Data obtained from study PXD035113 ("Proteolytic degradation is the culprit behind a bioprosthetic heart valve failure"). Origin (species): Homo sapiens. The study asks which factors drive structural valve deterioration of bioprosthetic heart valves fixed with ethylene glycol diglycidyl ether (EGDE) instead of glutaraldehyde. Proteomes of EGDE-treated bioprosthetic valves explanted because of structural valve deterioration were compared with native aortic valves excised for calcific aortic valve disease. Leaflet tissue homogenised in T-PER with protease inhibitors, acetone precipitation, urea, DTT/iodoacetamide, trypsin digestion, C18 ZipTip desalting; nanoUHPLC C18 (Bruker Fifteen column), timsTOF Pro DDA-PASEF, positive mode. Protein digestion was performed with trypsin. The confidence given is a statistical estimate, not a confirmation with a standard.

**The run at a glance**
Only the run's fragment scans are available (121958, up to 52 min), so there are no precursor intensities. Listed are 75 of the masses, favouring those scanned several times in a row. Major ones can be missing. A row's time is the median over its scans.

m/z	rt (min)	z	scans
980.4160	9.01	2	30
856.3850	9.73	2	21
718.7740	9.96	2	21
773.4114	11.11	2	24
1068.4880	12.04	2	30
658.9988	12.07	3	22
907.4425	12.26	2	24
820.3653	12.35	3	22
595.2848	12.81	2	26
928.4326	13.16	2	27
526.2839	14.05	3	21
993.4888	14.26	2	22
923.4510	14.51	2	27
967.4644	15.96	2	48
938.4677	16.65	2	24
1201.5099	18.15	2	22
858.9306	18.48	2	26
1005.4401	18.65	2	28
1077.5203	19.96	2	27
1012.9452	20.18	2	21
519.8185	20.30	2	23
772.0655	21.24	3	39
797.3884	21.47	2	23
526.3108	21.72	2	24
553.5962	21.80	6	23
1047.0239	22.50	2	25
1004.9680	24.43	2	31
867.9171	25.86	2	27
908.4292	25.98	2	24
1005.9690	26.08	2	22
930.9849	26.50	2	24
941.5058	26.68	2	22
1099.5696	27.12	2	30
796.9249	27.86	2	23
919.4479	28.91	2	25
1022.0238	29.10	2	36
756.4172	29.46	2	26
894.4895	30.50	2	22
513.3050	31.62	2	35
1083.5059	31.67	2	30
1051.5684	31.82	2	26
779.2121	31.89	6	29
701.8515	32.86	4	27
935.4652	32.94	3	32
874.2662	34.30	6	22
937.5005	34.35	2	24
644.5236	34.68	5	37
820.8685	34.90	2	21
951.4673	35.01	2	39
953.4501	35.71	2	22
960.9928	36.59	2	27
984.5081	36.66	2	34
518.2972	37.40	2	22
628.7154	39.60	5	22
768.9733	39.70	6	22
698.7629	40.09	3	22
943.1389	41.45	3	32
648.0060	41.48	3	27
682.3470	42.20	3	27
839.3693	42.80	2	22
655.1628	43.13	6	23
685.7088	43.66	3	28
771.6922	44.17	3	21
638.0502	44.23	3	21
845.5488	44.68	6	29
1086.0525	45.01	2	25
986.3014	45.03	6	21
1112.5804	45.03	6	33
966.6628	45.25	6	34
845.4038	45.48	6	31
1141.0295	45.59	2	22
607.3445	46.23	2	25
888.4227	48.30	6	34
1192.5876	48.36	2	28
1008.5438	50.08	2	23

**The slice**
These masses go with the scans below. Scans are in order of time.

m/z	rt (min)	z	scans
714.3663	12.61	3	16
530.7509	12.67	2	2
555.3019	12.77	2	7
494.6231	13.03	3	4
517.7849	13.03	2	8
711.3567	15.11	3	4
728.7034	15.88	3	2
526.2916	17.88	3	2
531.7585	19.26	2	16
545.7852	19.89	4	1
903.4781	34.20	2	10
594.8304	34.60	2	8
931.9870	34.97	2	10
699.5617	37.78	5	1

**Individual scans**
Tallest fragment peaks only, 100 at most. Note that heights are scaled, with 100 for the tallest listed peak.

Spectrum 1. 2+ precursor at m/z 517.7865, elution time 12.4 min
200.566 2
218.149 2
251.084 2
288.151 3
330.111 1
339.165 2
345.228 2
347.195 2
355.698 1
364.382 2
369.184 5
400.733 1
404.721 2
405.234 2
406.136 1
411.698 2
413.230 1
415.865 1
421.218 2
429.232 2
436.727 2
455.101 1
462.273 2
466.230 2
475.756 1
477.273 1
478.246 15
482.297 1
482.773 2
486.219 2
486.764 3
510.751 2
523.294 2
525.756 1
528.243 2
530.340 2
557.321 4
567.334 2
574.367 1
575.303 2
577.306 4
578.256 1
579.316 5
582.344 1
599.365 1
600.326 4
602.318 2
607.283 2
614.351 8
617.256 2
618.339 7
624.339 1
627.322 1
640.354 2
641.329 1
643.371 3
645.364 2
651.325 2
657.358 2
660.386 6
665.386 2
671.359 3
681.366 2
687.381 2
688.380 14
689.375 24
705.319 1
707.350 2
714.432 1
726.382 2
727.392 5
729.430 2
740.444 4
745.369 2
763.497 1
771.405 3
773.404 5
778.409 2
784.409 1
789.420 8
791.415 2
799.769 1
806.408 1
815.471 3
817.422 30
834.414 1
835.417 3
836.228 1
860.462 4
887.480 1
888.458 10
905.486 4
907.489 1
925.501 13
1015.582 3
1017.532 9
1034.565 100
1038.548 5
Ion assignments: y2 218.15 | y3 347.20 | y5 557.32 | y6 614.35 | b4 421.22 | b5 478.25 | b6 575.30 | b6++ 288.15 | b7 688.38 | b8 817.42 | b9 888.46 | a7 660.39 | a9 860.46 | precursor 1034.57
Candidate peptides:
* HT(-18.01)SLGPLEAK - 45%
* HTS(-18.01)LGPLEAK - 40%

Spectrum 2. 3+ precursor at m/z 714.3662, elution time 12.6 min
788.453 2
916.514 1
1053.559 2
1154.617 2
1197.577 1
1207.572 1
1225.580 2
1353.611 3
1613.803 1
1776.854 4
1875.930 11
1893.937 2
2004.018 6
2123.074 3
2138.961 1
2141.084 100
Ion assignments: y8 788.45 | y9 916.51 | y10 1053.56 | y11 1154.62 | y15 1613.80 | y16 1776.85 | y17 1875.93 | y18 2004.02 | b10 1225.58 | b11 1353.61 | b17 1893.94 | b10-H2O 1207.57 | a10 1197.58 | precursor 2141.08
Candidate peptides:
* HKVYAC(+57.02)EVTHQGLSSPVTK - 99%

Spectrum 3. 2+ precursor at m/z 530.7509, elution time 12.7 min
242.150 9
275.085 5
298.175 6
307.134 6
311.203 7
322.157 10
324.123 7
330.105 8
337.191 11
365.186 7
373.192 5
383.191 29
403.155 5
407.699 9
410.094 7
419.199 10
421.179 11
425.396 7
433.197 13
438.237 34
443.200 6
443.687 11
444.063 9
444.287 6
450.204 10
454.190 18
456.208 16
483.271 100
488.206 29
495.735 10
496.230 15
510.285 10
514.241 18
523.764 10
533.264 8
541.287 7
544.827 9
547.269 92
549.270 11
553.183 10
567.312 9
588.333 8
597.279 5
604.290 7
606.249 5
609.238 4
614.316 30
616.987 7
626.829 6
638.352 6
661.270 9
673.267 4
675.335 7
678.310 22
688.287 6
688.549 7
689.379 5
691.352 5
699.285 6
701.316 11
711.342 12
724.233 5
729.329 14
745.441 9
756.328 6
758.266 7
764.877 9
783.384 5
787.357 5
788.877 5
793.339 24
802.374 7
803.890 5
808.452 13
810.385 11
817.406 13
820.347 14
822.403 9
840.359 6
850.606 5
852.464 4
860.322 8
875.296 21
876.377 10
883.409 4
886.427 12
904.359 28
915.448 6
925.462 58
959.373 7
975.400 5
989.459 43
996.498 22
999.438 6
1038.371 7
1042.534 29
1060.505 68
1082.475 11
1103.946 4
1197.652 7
Ion assignments: y2 322.16 | y4 547.27 | y5 678.31 | y6 793.34 | y7 876.38 | y8 989.46 | b4 383.19 | b5 514.24 | y4-CH4SO 483.27 | y5-CH4SO 614.32 | y8-CH4SO 925.46 | b4-H2O 365.19 | b5-H2O 496.23 | precursor 1060.51 | internal LT(-18.01)DM 443.20
Candidate peptides:
* ALT(-18.01)DMPQM(+15.99)R - 85%

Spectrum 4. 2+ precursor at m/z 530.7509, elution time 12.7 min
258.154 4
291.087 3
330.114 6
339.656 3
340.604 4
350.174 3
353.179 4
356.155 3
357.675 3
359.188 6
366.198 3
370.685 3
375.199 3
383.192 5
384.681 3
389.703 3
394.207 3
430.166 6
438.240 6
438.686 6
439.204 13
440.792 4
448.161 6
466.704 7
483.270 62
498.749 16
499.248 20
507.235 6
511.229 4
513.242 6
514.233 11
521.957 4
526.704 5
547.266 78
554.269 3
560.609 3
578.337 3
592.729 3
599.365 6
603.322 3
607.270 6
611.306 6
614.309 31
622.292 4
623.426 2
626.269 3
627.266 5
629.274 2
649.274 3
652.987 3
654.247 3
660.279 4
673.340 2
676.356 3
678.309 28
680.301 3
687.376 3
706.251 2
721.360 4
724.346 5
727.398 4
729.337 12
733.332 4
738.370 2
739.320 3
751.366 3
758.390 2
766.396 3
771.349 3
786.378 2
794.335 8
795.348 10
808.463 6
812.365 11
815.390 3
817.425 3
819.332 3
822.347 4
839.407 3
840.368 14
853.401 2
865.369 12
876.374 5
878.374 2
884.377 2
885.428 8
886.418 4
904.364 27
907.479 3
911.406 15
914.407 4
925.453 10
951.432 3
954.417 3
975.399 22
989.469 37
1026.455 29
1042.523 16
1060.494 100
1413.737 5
Ion assignments: y4 547.27 | y5 678.31 | y5++ 339.66 | y7 876.37 | y7++ 438.69 | y8 989.47 | b4 383.19 | b5 514.23 | y2-CH4SO 258.15 | y4-CH4SO 483.27 | y5-CH4SO 614.31 | y6-CH4SO 729.34 | y8-CH4SO 925.45 | precursor-CH4SO++ 498.75 | precursor 1060.49 | precursor-CH4SO++ isotope 499.25
Candidate peptides:
* ALT(-18.01)DMPQM(+15.99)R - 50%
* ALTD(-18.01)MPQM(+15.99)R - 35%

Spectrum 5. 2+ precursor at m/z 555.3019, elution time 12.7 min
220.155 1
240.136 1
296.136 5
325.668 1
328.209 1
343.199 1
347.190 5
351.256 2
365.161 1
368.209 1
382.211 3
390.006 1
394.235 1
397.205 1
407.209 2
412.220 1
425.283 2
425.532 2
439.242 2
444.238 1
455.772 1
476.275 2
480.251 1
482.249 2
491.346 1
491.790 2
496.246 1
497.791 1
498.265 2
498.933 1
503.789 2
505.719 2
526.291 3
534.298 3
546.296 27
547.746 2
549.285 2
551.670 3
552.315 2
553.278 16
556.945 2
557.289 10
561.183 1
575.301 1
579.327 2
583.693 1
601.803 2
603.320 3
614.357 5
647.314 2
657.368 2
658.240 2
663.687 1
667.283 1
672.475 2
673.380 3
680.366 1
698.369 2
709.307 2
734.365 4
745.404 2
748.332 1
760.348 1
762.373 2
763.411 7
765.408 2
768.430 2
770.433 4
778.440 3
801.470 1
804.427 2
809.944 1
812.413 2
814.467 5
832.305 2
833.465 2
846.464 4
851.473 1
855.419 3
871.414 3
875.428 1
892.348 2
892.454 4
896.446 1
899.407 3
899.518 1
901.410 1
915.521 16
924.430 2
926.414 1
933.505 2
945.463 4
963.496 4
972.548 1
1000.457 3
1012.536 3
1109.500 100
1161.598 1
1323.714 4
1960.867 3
Ion assignments: y3 347.19 | y6 614.36 | y8 814.47 | y9 915.52 | b2 296.14 | b4 496.25 | b5 553.28 | b6++ 325.67 | b7 763.41 | b7++ 382.21 | b8 892.45 | b9 963.50 | b9++ 482.25 | b3-H2O 365.16 | b7-H2O 745.40 | b9-H2O 945.46 | precursor-H2O++ 546.30
Candidate peptides:
* H(+57.02)TSLGPLEAK - 55%
* (+57.02)-HTSLGPLEAK - 20%

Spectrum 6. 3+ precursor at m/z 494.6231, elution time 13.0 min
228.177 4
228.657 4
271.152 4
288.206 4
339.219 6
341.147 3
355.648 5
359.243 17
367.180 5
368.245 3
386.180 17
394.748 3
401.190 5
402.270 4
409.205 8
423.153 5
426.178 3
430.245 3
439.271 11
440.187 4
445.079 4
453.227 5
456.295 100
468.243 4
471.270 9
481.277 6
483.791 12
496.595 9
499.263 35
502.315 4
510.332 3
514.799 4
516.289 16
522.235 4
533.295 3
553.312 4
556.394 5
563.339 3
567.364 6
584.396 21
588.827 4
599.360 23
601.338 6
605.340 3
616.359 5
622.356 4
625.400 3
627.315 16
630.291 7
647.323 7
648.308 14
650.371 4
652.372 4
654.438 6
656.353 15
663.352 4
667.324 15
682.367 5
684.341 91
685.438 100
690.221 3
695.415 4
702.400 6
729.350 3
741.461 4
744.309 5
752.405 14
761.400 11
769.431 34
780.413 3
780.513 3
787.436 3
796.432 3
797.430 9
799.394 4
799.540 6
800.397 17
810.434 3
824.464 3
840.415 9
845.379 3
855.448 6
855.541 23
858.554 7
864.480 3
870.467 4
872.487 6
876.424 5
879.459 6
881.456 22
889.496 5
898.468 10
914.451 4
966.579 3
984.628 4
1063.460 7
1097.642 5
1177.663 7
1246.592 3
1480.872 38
Ion assignments: y2 288.21 | y3 359.24 | y4 456.30 | y5 584.40 | y6 685.44 | y8 855.54 | b3 386.18 | b4 499.26 | b5 627.32 | b6 684.34 | b7 797.43 | b8 898.47 | y4-NH3 439.27 | y5-NH3 567.36 | y7-H2O 780.51 | y9-NH3 966.58 | y9-NH3++ 483.79 | b6-NH3 667.32 | b7-NH3 780.41 | b8-NH3 881.46 | b10-H2O++ 553.31 | b11-H2O++ 588.83 | a4 471.27 | a6 656.35 | a7 769.43
Candidate peptides:
* RDNIQGITKPAIR - 99%

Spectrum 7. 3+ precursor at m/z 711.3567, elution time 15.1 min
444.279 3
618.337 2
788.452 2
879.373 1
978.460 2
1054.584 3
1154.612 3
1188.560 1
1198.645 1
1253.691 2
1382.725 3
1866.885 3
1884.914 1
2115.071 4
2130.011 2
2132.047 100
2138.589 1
Ion assignments: y4 444.28 | y6 618.34 | y8 788.45 | y11 1154.61 | y12 1253.69 | y13 1382.73 | y17 1866.89 | b7 879.37 | b17 1884.91 | precursor 2132.05
Candidate peptides:
* HKVYAC(+47.98)EVTHQGLSSPVTK - 35%

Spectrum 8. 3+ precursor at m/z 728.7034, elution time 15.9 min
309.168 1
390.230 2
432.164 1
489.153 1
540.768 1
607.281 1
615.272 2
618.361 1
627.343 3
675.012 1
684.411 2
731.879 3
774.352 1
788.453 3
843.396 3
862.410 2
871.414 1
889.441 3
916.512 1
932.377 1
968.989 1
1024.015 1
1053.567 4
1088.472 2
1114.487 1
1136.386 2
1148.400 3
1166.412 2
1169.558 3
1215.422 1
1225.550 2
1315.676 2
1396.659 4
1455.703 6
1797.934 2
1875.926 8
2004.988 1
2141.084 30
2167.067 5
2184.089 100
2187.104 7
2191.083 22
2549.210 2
Ion assignments: y8 788.45 | y9 916.51 | y10 1053.57 | y12++ 627.34 | y17 1875.93 | y18++ 1024.02 | b2 309.17 | b11 1396.66 | b17++ 968.99 | b3-H2O 390.23 | b9-NH3 1114.49 | b15-NH3++ 862.41 | precursor 2184.09
Candidate peptides:
* HK(+43.01)VYAC(+57.02)EVTHQGLSSPVTK - 25%
* (+43.01)-HKVYAC(+57.02)EVTHQGLSSPVTK - 15%

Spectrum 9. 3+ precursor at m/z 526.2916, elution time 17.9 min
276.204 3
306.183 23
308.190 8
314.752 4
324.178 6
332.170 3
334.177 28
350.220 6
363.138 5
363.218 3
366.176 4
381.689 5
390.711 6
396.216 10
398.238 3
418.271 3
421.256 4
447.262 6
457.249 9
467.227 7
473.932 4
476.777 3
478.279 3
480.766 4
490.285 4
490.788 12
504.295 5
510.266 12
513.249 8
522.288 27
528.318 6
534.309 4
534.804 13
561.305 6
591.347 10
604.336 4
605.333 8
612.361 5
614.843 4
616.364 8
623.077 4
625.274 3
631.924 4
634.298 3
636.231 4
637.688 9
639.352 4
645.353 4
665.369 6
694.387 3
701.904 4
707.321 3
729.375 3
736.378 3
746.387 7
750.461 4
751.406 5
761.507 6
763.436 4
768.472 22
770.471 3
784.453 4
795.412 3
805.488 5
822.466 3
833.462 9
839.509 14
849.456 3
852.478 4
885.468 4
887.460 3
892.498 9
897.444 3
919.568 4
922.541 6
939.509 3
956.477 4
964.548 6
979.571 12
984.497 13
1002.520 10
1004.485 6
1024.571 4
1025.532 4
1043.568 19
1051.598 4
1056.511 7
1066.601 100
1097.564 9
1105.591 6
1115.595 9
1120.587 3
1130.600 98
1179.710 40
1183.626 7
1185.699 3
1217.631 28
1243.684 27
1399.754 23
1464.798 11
Ion assignments: y4 418.27 | y7 768.47 | y8 839.51 | y10 1043.57 | y10++ 522.29 | y11 1130.60 | y12 1243.68 | b2 334.18 | b3 447.26 | y7-H2O 750.46 | y10-CH4SO 979.57 | y10-CH4SO++ 490.29 | y11-CH4SO 1066.60 | a2 306.18
Candidate peptides:
* (+57.02)-IYISGM(+15.99)APRPSLAK - 30%

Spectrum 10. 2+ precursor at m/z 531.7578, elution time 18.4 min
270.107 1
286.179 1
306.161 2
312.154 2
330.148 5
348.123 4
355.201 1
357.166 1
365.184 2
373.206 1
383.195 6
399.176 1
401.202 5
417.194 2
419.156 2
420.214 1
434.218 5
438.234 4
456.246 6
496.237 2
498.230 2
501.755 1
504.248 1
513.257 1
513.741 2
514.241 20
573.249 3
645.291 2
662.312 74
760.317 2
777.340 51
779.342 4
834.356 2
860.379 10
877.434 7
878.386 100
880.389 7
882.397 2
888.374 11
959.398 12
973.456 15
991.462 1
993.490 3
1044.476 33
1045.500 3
Ion assignments: y2 306.16 | y3 434.22 | y5 662.31 | y6 777.34 | y7 878.39 | y8 991.46 | y8++ 496.24 | b3 286.18 | b4 401.20 | y3-NH3 417.19 | y4-H2O 513.26 | y5-NH3 645.29 | y6-NH3 760.32 | y7-H2O 860.38 | y8-H2O 973.46 | b4-H2O 383.20 | b5-H2O 514.24 | a4 373.21 | internal TDM 348.12
Candidate peptides:
* ALTDMPQMR - 99%

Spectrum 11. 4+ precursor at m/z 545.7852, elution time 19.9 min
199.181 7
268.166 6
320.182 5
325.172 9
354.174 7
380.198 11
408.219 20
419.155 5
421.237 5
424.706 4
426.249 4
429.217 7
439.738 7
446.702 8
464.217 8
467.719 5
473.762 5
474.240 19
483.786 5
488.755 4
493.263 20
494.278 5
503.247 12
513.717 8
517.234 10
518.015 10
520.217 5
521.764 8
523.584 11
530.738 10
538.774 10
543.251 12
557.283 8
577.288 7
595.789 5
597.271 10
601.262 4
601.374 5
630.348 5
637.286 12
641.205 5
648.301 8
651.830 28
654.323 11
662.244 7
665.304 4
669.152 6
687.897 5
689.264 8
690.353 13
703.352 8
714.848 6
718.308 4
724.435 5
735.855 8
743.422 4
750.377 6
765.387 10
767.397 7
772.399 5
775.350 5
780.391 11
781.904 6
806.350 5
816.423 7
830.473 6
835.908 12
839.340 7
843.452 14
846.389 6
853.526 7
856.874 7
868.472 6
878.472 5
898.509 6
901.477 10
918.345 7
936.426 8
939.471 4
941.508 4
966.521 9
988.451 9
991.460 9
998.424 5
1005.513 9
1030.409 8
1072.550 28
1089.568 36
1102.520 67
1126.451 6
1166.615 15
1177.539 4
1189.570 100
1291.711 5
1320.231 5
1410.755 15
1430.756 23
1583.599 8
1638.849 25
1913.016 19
Ion assignments: y4 577.29 | y7++ 446.70 | y8++ 503.25 | y9 1102.52 | y10 1189.57 | y11++ 651.83 | y12 1430.76 | y13++ 780.39 | b3 380.20 | b6 750.38 | b7 878.47 | b7++ 439.74 | y3-NH3 429.22 | y8-NH3 988.45 | y9-NH3++ 543.25 | y14-NH3++ 835.91 | internal PLG 268.17
Candidate peptides:
* LHELQEKLSPLGEEMRDR - 99%

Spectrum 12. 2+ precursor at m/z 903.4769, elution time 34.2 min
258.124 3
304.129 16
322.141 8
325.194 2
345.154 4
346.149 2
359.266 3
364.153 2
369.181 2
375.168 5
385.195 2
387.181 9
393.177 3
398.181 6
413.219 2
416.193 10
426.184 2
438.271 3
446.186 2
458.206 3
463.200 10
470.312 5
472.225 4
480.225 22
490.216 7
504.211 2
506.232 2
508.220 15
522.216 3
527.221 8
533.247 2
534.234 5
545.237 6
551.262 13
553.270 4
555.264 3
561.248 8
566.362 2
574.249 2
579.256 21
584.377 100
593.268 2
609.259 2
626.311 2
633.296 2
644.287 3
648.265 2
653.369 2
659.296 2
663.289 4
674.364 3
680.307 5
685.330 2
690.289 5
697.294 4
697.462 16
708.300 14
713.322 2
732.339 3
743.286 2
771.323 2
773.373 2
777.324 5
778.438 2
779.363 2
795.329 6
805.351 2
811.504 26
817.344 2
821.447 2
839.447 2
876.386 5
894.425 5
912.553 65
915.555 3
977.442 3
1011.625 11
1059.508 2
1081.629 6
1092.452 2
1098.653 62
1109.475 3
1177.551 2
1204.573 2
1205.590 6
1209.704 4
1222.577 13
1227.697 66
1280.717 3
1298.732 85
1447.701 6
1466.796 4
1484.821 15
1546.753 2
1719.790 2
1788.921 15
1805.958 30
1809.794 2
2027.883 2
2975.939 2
Ion assignments: y3 359.27 | y5 584.38 | y6 697.46 | y7 811.50 | y8 912.55 | y9 1011.63 | y10 1098.65 | y11 1227.70 | y12 1298.73 | y13 1484.82 | b3 322.14 | b4 508.22 | b5 579.26 | b6 708.30 | b7 795.33 | b11 1222.58 | b13 1447.70 | b14 1546.75 | y10-NH3 1081.63 | y12-H2O 1280.72 | y13-H2O 1466.80 | b3-H2O 304.13 | b5-H2O 561.25 | b6-H2O 690.29 | b7-H2O 777.32 | b8-H2O 876.39 | b9-H2O 977.44 | b11-H2O 1204.57 | a4 480.23 | a5 551.26 | a6 680.31 | precursor 1805.96 | internal AW 258.12 | internal SAW 345.15 | internal SAWA 416.19 | internal LPQV 438.27 | internal AWAE 458.21
Candidate peptides:
* YSAWAESVTNLPQVIK - 99%

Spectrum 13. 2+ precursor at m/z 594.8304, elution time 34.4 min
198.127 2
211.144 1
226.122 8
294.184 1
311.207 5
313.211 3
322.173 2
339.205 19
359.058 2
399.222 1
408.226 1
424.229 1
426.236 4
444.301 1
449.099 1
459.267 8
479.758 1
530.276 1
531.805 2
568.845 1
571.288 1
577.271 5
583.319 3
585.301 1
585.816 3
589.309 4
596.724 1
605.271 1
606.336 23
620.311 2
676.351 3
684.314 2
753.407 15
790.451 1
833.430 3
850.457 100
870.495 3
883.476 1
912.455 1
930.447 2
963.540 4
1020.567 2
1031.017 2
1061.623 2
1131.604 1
Ion assignments: none made
Candidate peptides: no confident match

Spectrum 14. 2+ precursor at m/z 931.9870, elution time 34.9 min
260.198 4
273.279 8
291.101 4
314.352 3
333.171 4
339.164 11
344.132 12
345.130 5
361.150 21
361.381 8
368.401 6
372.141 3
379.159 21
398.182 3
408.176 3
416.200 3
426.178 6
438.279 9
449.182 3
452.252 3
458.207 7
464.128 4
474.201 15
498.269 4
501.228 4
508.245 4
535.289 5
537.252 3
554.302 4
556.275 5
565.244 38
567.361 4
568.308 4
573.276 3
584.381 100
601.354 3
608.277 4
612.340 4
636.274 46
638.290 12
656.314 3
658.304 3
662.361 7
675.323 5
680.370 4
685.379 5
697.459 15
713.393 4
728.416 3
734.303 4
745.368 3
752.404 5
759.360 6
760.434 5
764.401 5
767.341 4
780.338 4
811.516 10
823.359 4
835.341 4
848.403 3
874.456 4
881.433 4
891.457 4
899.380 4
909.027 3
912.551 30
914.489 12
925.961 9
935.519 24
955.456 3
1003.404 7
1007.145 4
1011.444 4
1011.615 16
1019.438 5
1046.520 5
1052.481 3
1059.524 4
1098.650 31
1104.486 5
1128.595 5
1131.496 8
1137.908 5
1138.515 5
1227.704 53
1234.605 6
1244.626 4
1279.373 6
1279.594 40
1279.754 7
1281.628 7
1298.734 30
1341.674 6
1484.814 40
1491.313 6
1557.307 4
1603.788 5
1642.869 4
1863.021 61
Relative to scan 12, this peptide measures about 57.02 Da heavier. Shared peaks include scan 12's y6, y7, y8, y9, y10, y11, y12 and y13. Moved by the same mass: scan 12's b3 to 379.16, b4 to 565.24, b5 to 636.27, b11 to 1279.59, b14 to 1603.79.
Ion assignments: y2 260.20 | y5 584.38 | y6 697.46 | y7 811.52 | y8 912.55 | y9 1011.62 | y10 1098.65 | y11 1227.70 | y12 1298.73 | y13 1484.81 | y15 1642.87 | b3 379.16 | b4 565.24 | b5 636.27 | b9 1052.48 | b11 1279.59 | b14 1603.79 | y5-NH3 567.36 | b3-H2O 361.15 | internal AWAE 458.21 | internal WAES 474.20
Candidate peptides:
* (+57.02)-YSAWAESVTNLPQVIK - 90%

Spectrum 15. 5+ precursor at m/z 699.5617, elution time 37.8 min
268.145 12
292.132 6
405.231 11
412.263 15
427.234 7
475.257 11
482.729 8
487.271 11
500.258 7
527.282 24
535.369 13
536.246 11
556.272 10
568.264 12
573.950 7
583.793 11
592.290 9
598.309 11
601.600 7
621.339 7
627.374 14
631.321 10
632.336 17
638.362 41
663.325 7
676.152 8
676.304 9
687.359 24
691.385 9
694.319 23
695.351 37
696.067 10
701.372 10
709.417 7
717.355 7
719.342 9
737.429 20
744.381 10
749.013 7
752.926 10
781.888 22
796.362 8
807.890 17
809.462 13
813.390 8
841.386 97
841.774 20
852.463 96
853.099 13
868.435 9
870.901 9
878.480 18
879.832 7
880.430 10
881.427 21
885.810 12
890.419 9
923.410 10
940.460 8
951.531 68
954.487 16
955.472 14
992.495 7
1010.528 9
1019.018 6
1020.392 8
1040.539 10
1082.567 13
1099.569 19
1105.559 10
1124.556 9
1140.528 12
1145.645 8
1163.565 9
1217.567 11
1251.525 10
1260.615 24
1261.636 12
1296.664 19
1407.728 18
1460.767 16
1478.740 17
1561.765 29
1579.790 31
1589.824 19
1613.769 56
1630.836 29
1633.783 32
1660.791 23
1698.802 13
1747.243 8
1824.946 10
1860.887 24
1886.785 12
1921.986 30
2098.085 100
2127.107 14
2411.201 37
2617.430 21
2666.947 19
Ion assignments: y9 1040.54 | b4 536.25 | b6 694.32 | b7 841.39 | b8 954.49 | b10++ 592.29 | b11 1296.66 | b17 1921.99 | b19++ 1099.57 | b20++ 1163.57 | b6-H2O 676.30 | a7 813.39
Candidate peptides:
* YRTDTGFLQTLGHNLFGIYQKYPVKYGEGK - 90%

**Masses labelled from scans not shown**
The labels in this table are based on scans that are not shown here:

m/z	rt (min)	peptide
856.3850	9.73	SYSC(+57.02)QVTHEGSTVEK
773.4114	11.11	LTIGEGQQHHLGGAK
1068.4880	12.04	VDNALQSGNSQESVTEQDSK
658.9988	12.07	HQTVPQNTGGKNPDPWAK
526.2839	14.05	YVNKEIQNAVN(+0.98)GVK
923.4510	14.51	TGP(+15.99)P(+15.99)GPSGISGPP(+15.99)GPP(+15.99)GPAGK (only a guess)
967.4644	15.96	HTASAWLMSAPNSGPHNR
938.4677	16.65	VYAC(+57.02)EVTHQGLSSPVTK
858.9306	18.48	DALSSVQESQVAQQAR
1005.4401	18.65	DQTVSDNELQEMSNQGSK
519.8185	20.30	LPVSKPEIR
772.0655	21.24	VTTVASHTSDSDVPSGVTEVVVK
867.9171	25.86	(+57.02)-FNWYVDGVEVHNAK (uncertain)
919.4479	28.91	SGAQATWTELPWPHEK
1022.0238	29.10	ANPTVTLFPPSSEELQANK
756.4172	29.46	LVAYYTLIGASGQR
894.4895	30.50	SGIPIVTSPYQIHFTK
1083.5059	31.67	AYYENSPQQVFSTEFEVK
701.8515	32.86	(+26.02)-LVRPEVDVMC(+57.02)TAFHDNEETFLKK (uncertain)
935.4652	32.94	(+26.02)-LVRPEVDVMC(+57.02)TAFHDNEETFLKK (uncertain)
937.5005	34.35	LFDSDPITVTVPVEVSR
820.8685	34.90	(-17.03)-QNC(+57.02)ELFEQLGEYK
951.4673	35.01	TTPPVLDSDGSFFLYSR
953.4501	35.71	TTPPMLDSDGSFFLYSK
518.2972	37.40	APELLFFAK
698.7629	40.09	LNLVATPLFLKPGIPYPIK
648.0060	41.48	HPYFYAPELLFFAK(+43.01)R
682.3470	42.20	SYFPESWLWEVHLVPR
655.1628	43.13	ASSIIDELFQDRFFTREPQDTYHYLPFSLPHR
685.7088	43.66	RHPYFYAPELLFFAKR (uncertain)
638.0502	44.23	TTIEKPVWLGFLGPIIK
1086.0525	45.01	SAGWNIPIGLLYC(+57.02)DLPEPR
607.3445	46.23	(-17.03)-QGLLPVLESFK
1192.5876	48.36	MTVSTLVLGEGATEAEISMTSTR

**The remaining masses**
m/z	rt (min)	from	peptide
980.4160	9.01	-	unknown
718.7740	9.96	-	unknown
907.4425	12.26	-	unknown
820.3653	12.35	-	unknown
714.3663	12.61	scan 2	HKVYAC(+57.02)EVTHQGLSSPVTK
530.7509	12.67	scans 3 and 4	ALT(-18.01)DMPQM(+15.99)R
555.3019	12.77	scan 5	H(+57.02)TSLGPLEAK (uncertain)
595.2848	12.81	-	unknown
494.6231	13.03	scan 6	RDNIQGITKPAIR
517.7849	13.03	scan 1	HT(-18.01)SLGPLEAK (site uncertain)
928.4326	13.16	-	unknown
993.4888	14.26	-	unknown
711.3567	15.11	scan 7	HKVYAC(+47.98)EVTHQGLSSPVTK (only a guess)
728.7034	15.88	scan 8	HK(+43.01)VYAC(+57.02)EVTHQGLSSPVTK (only a guess)
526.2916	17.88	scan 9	(+57.02)-IYISGM(+15.99)APRPSLAK (only a guess)
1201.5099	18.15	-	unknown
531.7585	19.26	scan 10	ALTDMPQMR
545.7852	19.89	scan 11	LHELQEKLSPLGEEMRDR
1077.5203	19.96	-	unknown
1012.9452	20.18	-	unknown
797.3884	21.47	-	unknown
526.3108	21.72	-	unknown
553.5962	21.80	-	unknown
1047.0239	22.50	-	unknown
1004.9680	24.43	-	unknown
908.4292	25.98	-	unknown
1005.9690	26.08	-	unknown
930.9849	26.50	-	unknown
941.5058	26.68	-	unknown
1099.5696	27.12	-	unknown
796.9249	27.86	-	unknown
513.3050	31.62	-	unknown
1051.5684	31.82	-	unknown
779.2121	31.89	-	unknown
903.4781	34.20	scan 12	YSAWAESVTNLPQVIK
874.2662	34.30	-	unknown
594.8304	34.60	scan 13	unknown
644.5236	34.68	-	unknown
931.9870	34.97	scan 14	(+57.02)-YSAWAESVTNLPQVIK
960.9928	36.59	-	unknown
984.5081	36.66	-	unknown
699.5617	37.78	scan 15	YRTDTGFLQTLGHNLFGIYQKYPVKYGEGK
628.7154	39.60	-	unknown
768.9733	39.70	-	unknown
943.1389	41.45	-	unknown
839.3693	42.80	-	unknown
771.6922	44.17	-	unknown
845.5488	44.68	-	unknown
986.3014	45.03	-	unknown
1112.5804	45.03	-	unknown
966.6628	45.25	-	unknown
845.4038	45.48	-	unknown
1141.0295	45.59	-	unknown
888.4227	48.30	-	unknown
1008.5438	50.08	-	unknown